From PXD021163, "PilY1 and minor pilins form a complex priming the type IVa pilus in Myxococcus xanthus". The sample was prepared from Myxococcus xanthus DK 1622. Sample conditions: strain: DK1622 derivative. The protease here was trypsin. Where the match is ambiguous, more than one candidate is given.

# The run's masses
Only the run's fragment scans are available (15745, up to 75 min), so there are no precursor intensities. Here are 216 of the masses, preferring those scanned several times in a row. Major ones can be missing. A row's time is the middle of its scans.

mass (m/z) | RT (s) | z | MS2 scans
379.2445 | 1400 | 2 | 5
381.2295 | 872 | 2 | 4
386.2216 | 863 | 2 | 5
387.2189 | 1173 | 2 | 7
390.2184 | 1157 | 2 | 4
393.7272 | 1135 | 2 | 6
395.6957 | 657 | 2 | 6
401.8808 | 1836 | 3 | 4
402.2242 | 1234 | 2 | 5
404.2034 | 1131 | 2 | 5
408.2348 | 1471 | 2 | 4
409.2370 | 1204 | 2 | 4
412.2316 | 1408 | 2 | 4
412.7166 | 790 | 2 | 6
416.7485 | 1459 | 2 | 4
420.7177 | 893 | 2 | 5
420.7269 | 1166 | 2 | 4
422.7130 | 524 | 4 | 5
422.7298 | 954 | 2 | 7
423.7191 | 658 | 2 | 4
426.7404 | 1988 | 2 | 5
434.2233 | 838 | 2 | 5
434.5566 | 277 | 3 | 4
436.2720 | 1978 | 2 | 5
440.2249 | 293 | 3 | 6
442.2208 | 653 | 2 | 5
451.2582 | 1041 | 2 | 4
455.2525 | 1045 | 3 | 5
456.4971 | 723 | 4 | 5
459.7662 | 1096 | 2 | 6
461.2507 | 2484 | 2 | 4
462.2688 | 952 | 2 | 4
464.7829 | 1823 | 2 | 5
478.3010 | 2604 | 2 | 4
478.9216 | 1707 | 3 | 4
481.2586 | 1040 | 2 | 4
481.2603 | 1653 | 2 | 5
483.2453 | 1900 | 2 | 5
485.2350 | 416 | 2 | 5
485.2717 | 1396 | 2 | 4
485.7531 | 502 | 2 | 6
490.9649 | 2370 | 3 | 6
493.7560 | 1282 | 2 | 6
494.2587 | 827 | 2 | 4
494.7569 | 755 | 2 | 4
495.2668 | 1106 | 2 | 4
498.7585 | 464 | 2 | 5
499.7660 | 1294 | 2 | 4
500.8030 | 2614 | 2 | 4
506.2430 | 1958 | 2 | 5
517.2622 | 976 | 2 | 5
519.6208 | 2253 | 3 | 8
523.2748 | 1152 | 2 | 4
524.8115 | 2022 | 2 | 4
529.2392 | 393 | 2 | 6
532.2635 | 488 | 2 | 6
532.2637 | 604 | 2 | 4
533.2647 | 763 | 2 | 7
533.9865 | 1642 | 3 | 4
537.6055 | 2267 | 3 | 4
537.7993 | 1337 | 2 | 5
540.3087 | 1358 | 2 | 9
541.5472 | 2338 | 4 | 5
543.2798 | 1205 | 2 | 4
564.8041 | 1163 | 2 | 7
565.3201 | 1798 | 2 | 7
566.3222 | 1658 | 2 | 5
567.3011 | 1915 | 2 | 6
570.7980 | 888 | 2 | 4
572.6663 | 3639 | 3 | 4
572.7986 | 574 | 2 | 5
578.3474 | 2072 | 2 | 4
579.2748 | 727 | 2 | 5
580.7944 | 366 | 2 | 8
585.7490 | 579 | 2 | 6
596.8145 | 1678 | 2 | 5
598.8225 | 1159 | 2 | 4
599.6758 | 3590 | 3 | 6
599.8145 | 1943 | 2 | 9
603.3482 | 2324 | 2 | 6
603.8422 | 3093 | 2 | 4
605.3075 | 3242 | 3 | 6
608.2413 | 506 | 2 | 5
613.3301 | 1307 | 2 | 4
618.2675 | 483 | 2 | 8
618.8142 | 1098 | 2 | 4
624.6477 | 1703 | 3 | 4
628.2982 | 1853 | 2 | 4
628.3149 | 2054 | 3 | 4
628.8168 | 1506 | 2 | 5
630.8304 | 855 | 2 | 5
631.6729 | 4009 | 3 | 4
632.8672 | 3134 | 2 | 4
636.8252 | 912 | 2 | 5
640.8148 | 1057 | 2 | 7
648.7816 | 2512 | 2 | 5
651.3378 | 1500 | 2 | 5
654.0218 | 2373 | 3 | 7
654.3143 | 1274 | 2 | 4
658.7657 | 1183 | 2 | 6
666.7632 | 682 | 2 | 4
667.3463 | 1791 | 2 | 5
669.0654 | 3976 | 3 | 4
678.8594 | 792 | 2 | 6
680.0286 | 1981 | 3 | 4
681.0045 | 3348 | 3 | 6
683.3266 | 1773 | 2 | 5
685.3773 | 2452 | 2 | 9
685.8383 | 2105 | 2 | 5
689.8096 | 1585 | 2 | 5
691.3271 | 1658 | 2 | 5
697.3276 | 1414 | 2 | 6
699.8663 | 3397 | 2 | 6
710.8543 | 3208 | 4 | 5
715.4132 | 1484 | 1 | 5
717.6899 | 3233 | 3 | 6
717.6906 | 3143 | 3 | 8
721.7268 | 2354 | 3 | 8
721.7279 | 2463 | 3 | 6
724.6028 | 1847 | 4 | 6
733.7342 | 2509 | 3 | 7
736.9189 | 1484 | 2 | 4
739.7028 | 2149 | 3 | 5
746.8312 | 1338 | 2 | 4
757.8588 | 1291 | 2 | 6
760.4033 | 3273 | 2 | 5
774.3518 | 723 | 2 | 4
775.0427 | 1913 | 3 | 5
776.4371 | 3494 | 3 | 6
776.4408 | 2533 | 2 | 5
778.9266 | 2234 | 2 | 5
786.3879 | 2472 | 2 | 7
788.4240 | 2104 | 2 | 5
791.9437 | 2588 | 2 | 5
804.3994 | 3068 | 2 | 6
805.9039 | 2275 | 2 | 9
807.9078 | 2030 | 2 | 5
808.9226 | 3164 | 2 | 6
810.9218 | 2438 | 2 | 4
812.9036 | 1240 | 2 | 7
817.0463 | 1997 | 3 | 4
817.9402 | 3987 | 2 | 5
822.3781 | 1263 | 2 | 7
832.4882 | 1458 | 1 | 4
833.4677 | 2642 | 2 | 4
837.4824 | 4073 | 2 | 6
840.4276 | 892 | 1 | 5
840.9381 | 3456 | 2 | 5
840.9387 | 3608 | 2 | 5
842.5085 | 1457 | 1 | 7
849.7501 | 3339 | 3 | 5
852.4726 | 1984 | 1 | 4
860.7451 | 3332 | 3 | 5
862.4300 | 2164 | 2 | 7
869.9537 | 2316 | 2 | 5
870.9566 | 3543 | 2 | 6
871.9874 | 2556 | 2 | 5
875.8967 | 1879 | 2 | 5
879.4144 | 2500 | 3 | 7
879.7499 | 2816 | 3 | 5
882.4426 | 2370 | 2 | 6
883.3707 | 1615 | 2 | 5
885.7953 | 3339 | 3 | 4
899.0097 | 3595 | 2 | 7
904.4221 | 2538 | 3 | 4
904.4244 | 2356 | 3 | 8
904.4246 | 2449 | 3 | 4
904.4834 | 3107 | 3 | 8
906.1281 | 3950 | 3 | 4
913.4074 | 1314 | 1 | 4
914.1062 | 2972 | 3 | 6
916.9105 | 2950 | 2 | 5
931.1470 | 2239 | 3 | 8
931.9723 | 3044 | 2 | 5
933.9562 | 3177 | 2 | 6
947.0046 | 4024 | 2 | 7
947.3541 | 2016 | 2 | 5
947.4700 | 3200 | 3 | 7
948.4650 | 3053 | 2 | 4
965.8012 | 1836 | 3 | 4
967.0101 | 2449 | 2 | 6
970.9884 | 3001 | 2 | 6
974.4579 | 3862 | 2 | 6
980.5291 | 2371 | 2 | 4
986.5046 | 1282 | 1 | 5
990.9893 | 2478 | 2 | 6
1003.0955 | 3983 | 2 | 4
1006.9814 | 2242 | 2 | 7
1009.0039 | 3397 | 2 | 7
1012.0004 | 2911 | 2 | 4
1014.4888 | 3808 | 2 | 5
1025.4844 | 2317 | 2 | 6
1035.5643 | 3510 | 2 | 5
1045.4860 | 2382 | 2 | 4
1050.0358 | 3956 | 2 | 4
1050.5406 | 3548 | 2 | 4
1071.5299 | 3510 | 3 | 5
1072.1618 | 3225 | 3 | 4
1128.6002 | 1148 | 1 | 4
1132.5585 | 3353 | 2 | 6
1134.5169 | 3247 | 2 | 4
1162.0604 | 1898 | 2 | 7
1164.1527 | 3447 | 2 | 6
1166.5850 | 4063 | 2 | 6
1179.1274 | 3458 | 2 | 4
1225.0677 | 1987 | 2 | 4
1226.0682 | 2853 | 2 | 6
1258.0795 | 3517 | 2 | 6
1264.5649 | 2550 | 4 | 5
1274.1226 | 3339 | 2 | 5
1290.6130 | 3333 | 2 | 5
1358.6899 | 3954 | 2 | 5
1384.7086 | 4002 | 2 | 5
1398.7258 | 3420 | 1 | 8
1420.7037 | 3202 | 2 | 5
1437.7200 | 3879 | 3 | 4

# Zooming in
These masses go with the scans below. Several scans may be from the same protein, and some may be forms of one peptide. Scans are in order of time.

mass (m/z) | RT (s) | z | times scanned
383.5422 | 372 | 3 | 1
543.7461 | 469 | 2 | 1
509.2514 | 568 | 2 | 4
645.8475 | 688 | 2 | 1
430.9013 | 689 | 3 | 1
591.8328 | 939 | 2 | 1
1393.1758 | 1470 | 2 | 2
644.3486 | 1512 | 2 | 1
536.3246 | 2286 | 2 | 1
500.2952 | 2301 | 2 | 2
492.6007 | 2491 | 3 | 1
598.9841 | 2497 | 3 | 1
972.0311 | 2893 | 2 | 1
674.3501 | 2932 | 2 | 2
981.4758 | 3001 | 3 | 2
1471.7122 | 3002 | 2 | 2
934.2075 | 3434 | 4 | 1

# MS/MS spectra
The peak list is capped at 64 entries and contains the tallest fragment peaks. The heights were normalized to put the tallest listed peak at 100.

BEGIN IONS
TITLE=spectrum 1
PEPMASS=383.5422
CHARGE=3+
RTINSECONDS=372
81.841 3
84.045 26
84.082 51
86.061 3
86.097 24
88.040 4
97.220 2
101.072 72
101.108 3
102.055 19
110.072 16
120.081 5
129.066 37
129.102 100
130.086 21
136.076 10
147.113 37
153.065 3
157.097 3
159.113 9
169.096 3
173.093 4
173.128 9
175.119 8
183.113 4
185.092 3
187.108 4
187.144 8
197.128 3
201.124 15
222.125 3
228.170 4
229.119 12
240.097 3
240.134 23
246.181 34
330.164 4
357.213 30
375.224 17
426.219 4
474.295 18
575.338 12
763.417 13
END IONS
Sequences that fit:
- GAEKSTTVEVK [very high]
Labelled peaks: 84.05: immonium E-18, 84.08: immonium K-17, 101.07: a2, 101.11: immonium K, 102.06: immonium E, 129.07: b2, 129.10: y1-18, 130.09: y1-17, 147.11: y1, 173.13: int TV-28, 183.11: int TV-18, 185.09: b4-17^2, 201.12: int TV, 228.17: y2-18, 229.12: int VE, 240.10: b3-18, 246.18: y2, 330.16: int TVE, 357.21: y3-18, 375.22: y3, 474.30: y4, 575.34: y5, 763.42: y7

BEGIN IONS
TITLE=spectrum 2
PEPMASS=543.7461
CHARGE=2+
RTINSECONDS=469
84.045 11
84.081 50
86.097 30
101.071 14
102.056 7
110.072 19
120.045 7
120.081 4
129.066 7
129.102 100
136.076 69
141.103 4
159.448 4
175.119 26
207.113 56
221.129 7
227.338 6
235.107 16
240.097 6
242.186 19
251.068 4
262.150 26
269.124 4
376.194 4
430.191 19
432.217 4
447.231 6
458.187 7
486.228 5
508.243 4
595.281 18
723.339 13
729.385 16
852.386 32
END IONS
Sequences that fit:
- AYEQYQER [very high]
Labelled peaks: 84.05: immonium E-18, 101.07: immonium Q, 102.06: immonium E, 136.08: immonium Y, 175.12: y1, 207.11: a2, 235.11: b2, 432.22: y3, 595.28: y4, 723.34: y5, 852.39: y6

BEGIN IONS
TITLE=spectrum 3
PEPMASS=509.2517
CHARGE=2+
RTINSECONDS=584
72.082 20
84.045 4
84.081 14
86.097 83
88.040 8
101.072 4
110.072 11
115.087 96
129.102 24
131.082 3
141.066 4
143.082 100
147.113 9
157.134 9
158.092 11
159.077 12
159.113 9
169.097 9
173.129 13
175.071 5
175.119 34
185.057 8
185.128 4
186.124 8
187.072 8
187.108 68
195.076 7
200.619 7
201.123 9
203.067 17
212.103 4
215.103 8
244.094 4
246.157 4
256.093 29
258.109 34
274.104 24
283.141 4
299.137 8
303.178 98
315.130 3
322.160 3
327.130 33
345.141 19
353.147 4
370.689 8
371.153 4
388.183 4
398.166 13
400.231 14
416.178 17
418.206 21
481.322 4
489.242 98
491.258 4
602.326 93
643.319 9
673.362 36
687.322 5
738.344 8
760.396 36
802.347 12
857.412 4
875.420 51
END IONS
Sequences that fit:
- AADSAIADGAR [very high]
Labelled peaks: 86.10: immonium L/I, 88.04: immonium D, 115.09: a2, 131.08: int SA-28, 141.07: int SA-18, 143.08: b2, 157.13: int AI-28, 158.09: y1-17, 159.08: int SA, 175.07: int DS-28, 175.12: y1, 185.06: int DS-18, 185.13: int AI, 187.07: int AD, 203.07: int DS, 244.09: int ADG, 246.16: y2, 256.09: int ADS-18, 258.11: b3, 274.10: int ADS, 303.18: y3, 315.13: int ADGA, 327.13: b4-18, 345.14: b4, 388.18: a5, 398.17: b5-18, 416.18: b5, 418.21: y4, 489.24: y5, 602.33: y6, 673.36: y7, 760.40: y8, 857.41: y9-18, 875.42: y9

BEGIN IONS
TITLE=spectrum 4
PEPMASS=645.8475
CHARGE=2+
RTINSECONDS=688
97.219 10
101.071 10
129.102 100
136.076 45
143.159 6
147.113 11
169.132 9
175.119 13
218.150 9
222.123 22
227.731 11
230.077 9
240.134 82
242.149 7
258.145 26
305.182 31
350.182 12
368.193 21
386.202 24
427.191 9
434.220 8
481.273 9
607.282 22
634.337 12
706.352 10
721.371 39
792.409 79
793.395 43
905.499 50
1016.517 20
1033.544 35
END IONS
Sequences that fit:
- EKQIASSIESAK [very high]
Labelled peaks: 101.07: immonium Q, 129.10: y1-18, 147.11: y1, 218.15: y2, 240.13: b2-18, 242.15: int QI, 258.15: b2, 305.18: y3, 368.19: b3-18, 386.20: b3, 434.22: y4, 481.27: b4-18, 634.34: y6, 721.37: y7, 792.41: y8, 905.50: y9, 1016.52: y10-17, 1033.54: y10

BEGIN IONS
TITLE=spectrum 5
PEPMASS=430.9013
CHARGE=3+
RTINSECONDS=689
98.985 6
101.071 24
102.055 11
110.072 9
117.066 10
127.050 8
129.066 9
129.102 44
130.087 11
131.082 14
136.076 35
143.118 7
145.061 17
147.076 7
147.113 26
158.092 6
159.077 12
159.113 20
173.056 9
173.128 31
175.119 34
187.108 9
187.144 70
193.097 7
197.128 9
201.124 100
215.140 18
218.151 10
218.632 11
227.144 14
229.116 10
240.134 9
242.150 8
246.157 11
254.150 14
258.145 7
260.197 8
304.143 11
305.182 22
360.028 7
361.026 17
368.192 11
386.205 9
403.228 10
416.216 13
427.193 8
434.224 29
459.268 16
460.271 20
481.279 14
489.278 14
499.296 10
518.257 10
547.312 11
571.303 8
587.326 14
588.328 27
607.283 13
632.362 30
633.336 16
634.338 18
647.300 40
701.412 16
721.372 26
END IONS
Same neutral mass as scan 4, in a different charge state and at about the same time. Recurring here: scan 4's b2, b3, y1, y2, y3, y4, y6 and y7.
Sequences that fit:
- EKQIASSIESAK [very high]
Labelled peaks: 101.07: immonium Q, 102.06: a1, 129.10: y1-18, 130.09: y1-17, 147.11: y1, 201.12: y2-17, 218.15: y2, 240.13: b2-18, 258.15: b2, 305.18: y3, 368.19: b3-18, 386.21: b3, 416.22: y4-18, 434.22: y4, 481.28: b4-18, 499.30: b4, 547.31: y5, 634.34: y6, 721.37: y7

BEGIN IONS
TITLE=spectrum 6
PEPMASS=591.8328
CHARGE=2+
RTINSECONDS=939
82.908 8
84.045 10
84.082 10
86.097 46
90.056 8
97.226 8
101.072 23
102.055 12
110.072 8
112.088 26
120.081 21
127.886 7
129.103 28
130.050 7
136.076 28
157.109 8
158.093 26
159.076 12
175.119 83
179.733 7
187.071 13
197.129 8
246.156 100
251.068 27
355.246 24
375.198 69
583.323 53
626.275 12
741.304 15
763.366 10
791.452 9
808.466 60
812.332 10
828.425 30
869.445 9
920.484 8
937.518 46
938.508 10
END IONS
Sequences that fit: no reliable match

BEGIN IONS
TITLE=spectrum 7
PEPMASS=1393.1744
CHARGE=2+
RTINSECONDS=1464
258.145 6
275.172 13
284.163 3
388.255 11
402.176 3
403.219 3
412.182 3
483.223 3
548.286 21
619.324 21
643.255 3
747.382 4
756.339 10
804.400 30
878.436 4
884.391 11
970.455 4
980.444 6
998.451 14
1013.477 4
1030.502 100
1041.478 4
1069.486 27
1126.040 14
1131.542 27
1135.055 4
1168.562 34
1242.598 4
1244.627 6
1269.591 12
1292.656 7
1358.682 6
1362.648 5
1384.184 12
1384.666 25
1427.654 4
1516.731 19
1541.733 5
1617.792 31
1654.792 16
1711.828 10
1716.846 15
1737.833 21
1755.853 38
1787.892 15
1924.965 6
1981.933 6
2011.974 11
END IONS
Sequences that fit:
- TTVTDQGASHAVTGTNLTPEGQAC(+57.02)IQK [low]
- TTVTEQGGSHAVTGTNLTPEGQAC(+57.02)IQK [very low]
More than one sequence is compatible with the scan.
Labelled peaks for the first candidate: 258.15: y2-17, 275.17: y2, 284.16: b3-18, 388.26: y3, 403.22: b4, 412.18: int PEGQ, 483.22: int PEGQA, 548.29: y4, 619.32: y5, 747.38: y6, 756.34: b8-18, 804.40: y7, 878.44: b18^2, 970.46: a10, 980.44: b10-18, 998.45: b10, 1013.48: y9-17, 1030.50: y9, 1069.49: b11, 1126.04: y22-17^2, 1131.54: y10, 1168.56: b12, 1242.60: y24^2, 1244.63: y11, 1269.59: b13, 1358.68: y12, 1384.18: parent-18^2, 1384.67: parent-17^2, 1427.65: b15, 1516.73: y14, 1541.73: b16, 1617.79: y15, 1654.79: b17, 1716.85: y16, 1737.83: b18-18, 1755.85: b18, 1787.89: y17, 1924.97: y18, 1981.93: b20, 2011.97: y19

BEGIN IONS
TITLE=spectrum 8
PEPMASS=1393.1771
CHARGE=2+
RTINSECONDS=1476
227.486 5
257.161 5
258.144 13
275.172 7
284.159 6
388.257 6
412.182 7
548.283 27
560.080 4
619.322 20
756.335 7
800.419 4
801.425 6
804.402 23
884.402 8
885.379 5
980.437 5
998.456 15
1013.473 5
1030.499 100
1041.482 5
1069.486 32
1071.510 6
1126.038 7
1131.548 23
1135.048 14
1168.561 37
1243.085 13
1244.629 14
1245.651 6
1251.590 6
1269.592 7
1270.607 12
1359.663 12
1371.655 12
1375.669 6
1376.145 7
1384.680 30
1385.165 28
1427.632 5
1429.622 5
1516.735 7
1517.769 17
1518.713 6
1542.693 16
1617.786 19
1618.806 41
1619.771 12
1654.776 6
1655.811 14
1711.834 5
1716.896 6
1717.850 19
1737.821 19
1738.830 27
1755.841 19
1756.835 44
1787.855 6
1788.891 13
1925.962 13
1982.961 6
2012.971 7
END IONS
Sequences that fit:
- TTVTEQGGSHAVTGTNLTPEGQAC(+57.02)IQK [low]
- TTVTDQGASHAVTGTNLTPEGQAC(+57.02)IQK [very low]
More than one sequence is compatible with the scan.
Labelled peaks for the first candidate: 257.16: y2-18, 258.14: y2-17, 275.17: y2, 284.16: b3-18, 388.26: y3, 412.18: int PEGQ, 548.28: y4, 619.32: y5, 804.40: y7, 980.44: b10-18, 998.46: b10, 1013.47: y9-17, 1030.50: y9, 1069.49: b11, 1131.55: y10, 1168.56: b12, 1244.63: y11, 1251.59: b13-18, 1269.59: b13, 1384.68: parent-17^2, 1516.74: y14, 1617.79: y15, 1654.78: b17, 1737.82: b18-18, 1738.83: b18-17, 1755.84: b18

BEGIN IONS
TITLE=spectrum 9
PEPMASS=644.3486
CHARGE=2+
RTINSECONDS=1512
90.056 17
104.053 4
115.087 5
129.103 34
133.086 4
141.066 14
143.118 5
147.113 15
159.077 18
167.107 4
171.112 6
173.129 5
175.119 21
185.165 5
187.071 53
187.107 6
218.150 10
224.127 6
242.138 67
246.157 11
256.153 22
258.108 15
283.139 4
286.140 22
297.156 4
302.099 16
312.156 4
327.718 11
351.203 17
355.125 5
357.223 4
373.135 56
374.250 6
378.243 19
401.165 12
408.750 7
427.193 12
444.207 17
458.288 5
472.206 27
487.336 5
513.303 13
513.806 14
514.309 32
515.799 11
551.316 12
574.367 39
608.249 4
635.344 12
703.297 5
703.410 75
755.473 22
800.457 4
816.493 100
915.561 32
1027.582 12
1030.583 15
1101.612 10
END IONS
Sequences that fit:
- ADADVIESIKAR [low]
- ADADVLESIKAR [low]
The sequence fits with Ile and with Leu.
Labelled peaks for the first candidate: 159.08: a2, 175.12: y1, 187.07: b2, 246.16: y2, 258.11: b3, 286.14: int ADV, 302.10: int DAD, 355.13: b4-18, 357.22: y3-17, 373.14: b4, 374.25: y3, 401.17: int DADV, 408.75: y7^2, 444.21: a5, 458.29: y8^2, 472.21: b5, 487.34: y4, 515.80: y9^2, 551.32: y10^2, 574.37: y5, 635.34: parent-18^2, 703.41: y6, 816.49: y7, 915.56: y8, 1030.58: y9

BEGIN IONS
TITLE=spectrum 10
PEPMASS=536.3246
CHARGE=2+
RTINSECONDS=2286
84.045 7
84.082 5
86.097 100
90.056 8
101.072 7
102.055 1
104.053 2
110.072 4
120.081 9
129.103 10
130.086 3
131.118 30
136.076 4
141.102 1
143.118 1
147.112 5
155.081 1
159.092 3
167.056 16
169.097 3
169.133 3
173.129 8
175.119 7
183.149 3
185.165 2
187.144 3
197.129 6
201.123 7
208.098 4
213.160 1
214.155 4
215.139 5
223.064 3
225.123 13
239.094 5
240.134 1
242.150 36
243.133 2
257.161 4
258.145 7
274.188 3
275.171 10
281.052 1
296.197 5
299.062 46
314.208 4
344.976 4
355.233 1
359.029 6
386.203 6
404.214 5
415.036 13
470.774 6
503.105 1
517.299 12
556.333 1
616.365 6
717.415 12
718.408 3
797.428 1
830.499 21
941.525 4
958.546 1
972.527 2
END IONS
Sequences that fit:
- LQLTVLEQK [very high]
Labelled peaks: 84.05: immonium E-18, 84.08: immonium K-17, 86.10: immonium L/I, 101.07: immonium Q, 102.06: immonium E, 129.10: y1-18, 130.09: y1-17, 147.11: y1, 173.13: int TV-28, 185.17: int VL-28, 187.14: int LT-28, 197.13: int LT-18, 201.12: int TV, 213.16: int VL, 214.16: a2, 215.14: int LT, 225.12: b2-17, 242.15: b2, 243.13: int LE, 257.16: y2-18, 258.15: y2-17, 275.17: y2, 296.20: int LTV-18, 314.21: int LTV, 355.23: b3, 386.20: y3-18, 404.21: y3, 470.77: y8-18^2, 517.30: y4, 616.37: y5, 717.42: y6, 830.50: y7, 941.53: y8-17

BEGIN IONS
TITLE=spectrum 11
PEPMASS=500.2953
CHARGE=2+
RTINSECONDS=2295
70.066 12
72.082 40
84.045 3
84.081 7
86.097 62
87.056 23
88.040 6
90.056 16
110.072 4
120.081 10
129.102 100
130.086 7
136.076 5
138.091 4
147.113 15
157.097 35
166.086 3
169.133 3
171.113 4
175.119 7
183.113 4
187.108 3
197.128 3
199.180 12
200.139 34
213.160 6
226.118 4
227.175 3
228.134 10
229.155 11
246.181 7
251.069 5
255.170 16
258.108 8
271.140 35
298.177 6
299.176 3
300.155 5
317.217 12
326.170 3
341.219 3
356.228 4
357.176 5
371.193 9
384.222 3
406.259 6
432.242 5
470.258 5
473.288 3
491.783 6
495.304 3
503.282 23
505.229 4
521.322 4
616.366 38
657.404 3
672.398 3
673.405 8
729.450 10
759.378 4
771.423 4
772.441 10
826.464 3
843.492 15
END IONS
Sequences that fit:
- GVNILADAVK [very high]
Labelled peaks: 72.08: immonium V, 84.08: immonium K-17, 86.10: immonium L/I, 87.06: immonium N, 88.04: immonium D, 129.10: a2, 130.09: y1-17, 147.11: y1, 157.10: b2, 171.11: int AV, 199.18: int IL-28, 200.14: int NI-28, 227.18: int IL, 228.13: int NI, 229.16: y2-17, 246.18: y2, 258.11: int ADA, 271.14: b3, 300.16: int LAD, 317.22: y3, 341.22: int NIL, 356.23: a4, 357.18: int ADAV, 371.19: int LADA, 384.22: b4, 432.24: y4, 491.78: parent-17^2, 503.28: y5, 616.37: y6, 729.45: y7, 826.46: y8-17, 843.49: y8

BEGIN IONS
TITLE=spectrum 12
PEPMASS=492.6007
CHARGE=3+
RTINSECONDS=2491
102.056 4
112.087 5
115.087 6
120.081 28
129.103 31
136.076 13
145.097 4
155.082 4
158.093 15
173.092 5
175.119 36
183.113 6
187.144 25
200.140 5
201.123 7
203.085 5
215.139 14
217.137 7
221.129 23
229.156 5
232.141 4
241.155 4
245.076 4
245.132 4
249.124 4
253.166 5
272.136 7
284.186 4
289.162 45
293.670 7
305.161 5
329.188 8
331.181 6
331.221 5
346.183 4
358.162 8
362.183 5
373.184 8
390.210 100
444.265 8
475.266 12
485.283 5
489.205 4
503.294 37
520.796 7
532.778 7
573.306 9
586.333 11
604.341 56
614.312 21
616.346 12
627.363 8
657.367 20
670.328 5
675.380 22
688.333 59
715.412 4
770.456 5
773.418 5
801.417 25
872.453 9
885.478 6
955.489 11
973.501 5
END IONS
Sequences that fit:
- KAMLEDIATLTGGR [very high]
Labelled peaks: 102.06: immonium E, 112.09: immonium R-17, 145.10: int AT-28, 155.08: int AT-18, 158.09: y1-17, 173.09: int AT, 175.12: y1, 183.11: b2-17, 187.14: int TL-28, 200.14: b2, 203.09: int AM, 215.14: int TL, 217.14: int ML-28, 232.14: y2, 245.08: int ED, 245.13: int ML, 272.14: y3-17, 289.16: y3, 293.67: y6-18^2, 329.19: y7-18^2, 331.18: b3, 358.16: int LED, 373.18: y4-17, 390.21: y4, 444.27: b4, 485.28: y5-18, 489.21: int MLED, 503.29: y5, 573.31: b5, 586.33: y6-18, 604.34: y6, 614.31: b12-17^2, 657.37: y7-18, 670.33: b6-18, 675.38: y7, 688.33: b6, 770.46: y8-18, 773.42: a7, 801.42: b7, 872.45: b8, 885.48: y9-18, 955.49: b9-18, 973.50: b9

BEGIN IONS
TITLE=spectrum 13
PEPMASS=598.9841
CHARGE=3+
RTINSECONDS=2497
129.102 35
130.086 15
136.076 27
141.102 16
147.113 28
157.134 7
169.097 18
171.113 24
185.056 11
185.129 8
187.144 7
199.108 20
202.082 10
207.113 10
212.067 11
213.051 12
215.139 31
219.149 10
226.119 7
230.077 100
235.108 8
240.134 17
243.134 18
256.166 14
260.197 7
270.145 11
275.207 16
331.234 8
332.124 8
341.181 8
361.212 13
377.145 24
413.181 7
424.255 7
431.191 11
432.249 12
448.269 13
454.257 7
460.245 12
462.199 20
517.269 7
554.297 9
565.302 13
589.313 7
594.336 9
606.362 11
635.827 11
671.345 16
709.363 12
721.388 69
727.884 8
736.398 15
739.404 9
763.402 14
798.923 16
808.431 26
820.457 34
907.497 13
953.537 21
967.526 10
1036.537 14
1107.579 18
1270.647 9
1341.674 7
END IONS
Sequences that fit:
- TPAALAYAEVVDRYQK [very high]
Labelled peaks: 129.10: y1-18, 130.09: y1-17, 136.08: immonium Y, 147.11: y1, 171.11: a2, 199.11: b2, 240.13: int PAA, 256.17: int AAL, 270.15: b3, 341.18: b4, 424.26: int PAALA, 554.30: y9^2, 565.30: y15^3, 594.34: y4, 635.83: y10^2, 671.35: y11^2, 709.36: y5, 727.88: y12^2, 763.40: y13^2, 798.92: y14^2, 808.43: y6, 907.50: y7, 1036.54: y8, 1107.58: y9, 1270.65: y10, 1341.67: y11

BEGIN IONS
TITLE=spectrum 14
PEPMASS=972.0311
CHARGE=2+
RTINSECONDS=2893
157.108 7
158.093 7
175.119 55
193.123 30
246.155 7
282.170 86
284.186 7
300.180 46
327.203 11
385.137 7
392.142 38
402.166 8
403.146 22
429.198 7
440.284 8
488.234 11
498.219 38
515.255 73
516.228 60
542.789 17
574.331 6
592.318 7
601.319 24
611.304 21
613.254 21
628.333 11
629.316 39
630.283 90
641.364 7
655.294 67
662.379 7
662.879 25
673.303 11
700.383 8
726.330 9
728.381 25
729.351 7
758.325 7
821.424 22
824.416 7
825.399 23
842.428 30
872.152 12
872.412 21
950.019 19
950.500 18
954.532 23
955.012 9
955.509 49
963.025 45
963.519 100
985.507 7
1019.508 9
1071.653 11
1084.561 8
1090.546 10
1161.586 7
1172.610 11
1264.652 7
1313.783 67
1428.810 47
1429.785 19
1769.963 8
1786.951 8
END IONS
Sequences that fit:
- RVGSDDLELVVVSTNIAR [very high]
Labelled peaks: 157.11: y1-18, 158.09: y1-17, 175.12: y1, 246.16: y2, 515.26: b5, 542.79: b10^2, 574.33: y5, 592.32: b11^2, 613.25: b6-17, 630.28: b6, 726.33: b7-17, 872.41: b8, 963.03: parent-18^2, 963.52: parent-17^2, 985.51: b9, 1071.65: y10, 1084.56: b10, 1313.78: y12, 1428.81: y13, 1786.95: y17

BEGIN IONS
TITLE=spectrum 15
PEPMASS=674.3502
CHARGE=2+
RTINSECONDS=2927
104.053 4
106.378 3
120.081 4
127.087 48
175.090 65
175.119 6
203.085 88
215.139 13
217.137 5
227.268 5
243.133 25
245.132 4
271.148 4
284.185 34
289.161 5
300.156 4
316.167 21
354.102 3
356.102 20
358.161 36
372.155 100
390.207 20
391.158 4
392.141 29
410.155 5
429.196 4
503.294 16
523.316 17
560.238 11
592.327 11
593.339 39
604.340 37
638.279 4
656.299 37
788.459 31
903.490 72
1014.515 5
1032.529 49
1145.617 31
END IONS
Relative to scan 12, the neutral mass is about 128.09 Da lighter. The peaks in common include scan 12's y1, y3, y4, y5 and y6. Moved by the same mass: that scan's b3 to 203.09 (b2 here), b4 to 316.17 (b3 here), b6 to 560.24 (b5 here).
Sequences that fit:
- AMLEDIATLTGGR [very high]
Labelled peaks: 104.05: immonium M, 175.09: a2, 175.12: y1, 203.09: b2, 215.14: int TL, 217.14: int ML-28, 243.13: int LE, 245.13: int ML, 289.16: y3, 300.16: int DIA, 316.17: b3, 358.16: int LED, 390.21: y4, 429.20: int EDIA, 503.29: y5, 560.24: b5, 604.34: y6, 788.46: y8, 903.49: y9, 1014.52: y10-18, 1032.53: y10, 1145.62: y11

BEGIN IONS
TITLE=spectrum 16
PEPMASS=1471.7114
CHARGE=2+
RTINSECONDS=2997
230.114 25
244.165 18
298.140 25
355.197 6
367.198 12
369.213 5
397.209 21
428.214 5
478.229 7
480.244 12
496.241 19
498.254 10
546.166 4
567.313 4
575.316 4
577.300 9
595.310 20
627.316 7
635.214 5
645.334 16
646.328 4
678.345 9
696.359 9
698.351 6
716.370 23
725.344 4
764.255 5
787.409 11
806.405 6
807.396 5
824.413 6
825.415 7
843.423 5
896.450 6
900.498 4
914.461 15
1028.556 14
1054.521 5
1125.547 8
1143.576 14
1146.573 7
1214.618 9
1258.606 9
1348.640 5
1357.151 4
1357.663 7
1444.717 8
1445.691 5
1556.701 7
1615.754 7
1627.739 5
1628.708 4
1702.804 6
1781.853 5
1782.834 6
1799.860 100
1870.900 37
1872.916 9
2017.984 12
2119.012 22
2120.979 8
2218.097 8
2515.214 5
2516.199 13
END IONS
Sequences that fit:
- TQPTPAEVTFAPSGNTEADQLAAC(+57.02)LQPK [very high]
Labelled peaks: 230.11: b2, 244.17: y2, 298.14: int PAE, 355.20: y3-17, 367.20: int PTPA, 397.21: int PAEV, 428.21: b4, 496.24: int PTPAE, 498.25: int PAEVT, 595.31: int PTPAEV, 645.33: y5, 716.37: y6, 725.34: b7, 787.41: y7, 806.41: b8-18, 807.40: b8-17, 824.41: b8, 900.50: y8, 1028.56: y9, 1054.52: b10-18, 1125.55: b11-18, 1143.58: b11, 1214.62: y11, 1348.64: y26-17^2, 1357.15: y26^2, 1357.66: y26^2+i, 1444.72: y13, 1615.75: y15, 1702.80: y16, 1781.85: b18-18, 1782.83: b18-17, 1799.86: b18, 1870.90: y18, 2017.98: y19, 2119.01: y20, 2218.10: y21, 2515.21: y24, 2516.20: y24+i

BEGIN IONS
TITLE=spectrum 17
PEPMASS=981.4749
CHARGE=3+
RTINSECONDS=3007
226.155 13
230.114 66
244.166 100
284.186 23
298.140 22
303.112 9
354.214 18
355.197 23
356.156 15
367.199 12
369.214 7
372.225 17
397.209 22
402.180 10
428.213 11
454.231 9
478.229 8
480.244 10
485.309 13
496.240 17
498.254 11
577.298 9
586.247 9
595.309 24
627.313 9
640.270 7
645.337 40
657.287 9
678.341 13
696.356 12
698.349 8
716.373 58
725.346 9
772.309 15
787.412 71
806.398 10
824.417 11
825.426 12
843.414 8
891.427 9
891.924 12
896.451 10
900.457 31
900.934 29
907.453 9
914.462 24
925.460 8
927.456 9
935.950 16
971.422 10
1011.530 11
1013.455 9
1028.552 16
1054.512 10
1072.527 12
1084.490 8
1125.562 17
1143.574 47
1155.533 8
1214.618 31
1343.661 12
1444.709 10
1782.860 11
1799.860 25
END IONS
Same neutral mass as scan 16, at another charge and at about the same time. Shared peaks include scan 16's b18, y2, y5, y6, y7, y9, y11 and y13.
Sequences that fit:
- TQPTPAEVTFAPSGNTEADQLAAC(+57.02)LQPK [very high]
Labelled peaks: 226.16: y2-18, 230.11: b2, 244.17: y2, 298.14: int PAE, 303.11: int AAC(+57.02), 354.21: y3-18, 355.20: y3-17, 356.16: int PSGN, 367.20: int PTPA, 372.23: y3, 397.21: int PAEV, 402.18: int C(+57.02)LQ, 428.21: b4, 485.31: y4, 496.24: int PTPAE, 498.25: int PAEVT, 586.25: int PSGNTE, 595.31: int PTPAEV, 645.34: y5, 716.37: y6, 725.35: b7, 787.41: y7, 806.40: b8-18, 824.42: b8, 891.43: y17-18^2, 891.92: y17-17^2, 907.45: b9-18, 925.46: b9, 935.95: y18^2, 1011.53: y9-17, 1028.55: y9, 1054.51: b10-18, 1072.53: b10, 1125.56: b11-18, 1143.57: b11, 1214.62: y11, 1343.66: y12, 1444.71: y13, 1799.86: b18

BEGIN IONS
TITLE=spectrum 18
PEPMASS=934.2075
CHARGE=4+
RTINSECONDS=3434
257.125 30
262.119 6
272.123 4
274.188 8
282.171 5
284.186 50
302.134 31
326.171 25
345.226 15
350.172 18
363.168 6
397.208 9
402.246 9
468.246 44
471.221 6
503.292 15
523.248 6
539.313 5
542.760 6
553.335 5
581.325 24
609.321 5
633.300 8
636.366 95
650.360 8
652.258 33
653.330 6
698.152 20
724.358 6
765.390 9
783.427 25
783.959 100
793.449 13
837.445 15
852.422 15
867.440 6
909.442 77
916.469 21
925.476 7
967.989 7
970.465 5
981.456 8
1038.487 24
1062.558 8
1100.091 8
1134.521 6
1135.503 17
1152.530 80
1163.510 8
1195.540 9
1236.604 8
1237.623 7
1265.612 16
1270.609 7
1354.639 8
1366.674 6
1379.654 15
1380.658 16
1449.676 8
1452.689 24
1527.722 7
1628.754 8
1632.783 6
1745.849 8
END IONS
Sequences that fit:
- GAQPVEAAIPFEHTTSGLNSVTFNINEGSDFTGAVR [high]
Labelled peaks: 257.13: b3, 272.12: int EAA, 274.19: y2, 326.17: int PVE, 345.23: y3, 363.17: int TFN, 397.21: int PVEA, 402.25: y4, 468.25: int PVEAA, 471.22: int NINE, 503.29: y5, 581.33: int PVEAAI, 650.36: y6, 653.33: b7, 724.36: b8, 765.39: y7, 837.45: b9, 852.42: y8, 909.44: y9, 1038.49: y10, 1134.52: y11-18, 1135.50: y11-17, 1152.53: y11, 1265.61: y12, 1379.65: y13, 1380.66: y13+i, 1632.78: y31-17^2

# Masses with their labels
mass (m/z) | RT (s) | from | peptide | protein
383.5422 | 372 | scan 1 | GAEKSTTVEVK | Lipoprotein (Q1D2R6)
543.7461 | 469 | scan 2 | AYEQYQER | Type II secretion system protein F domain protein (Q1D3F6)
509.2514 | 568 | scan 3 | AADSAIADGAR | Lipoprotein (Q1D2R6)
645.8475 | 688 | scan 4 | EKQIASSIESAK | atpF
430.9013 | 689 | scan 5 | EKQIASSIESAK | atpF
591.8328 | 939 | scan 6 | unknown | -
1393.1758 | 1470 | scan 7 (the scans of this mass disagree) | TTVTDQGASHAVTGTNLTPEGQAC(+57.02)IQK (uncertain) | Lipoprotein (Q1D2R6), if the peptide is right
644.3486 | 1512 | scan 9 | ADADVIESIKAR (I or L uncertain) | Lipoprotein (Q1D2R6)
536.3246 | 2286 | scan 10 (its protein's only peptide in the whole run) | LQLTVLEQK | Patatin-like phospholipase family protein (Q1DAW9) (rests on one peptide)
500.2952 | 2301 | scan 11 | GVNILADAVK | groEL2
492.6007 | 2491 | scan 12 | KAMLEDIATLTGGR | groEL2
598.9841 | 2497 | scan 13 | TPAALAYAEVVDRYQK | Lipoprotein (Q1D2R6)
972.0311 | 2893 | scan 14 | RVGSDDLELVVVSTNIAR | Type II secretion system protein F domain protein (Q1D3F6)
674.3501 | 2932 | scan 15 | AMLEDIATLTGGR | groEL2
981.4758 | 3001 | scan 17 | TQPTPAEVTFAPSGNTEADQLAAC(+57.02)LQPK | Lipoprotein (Q1D2R6)
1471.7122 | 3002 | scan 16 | TQPTPAEVTFAPSGNTEADQLAAC(+57.02)LQPK | Lipoprotein (Q1D2R6)
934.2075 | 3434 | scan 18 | GAQPVEAAIPFEHTTSGLNSVTFNINEGSDFTGAVR | Lipoprotein (Q1D2R6)

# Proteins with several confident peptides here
- Scans 1, 3, 9, 13, 16, 17 and 18: 6 peptides of Lipoprotein (MXAN_4900, Q1D2R6). These scans cover residues 87-97, 138-173, 203-230, 281-307 and 327-338 of its 397 residues. Scans 7 and 8 may belong here too.
- Scans 2 and 14: 2 peptides of Type II secretion system protein F domain protein (MXAN_4651, Q1D3F6). These scans cover residues 28-35 and 169-186 of its 281 residues.
- Scans 11, 12 and 15: 3 peptides of Chaperonin GroEL 2 (groEL2, Q1D2S1). These scans cover residues 18-27 and 285-298 of its 549 residues.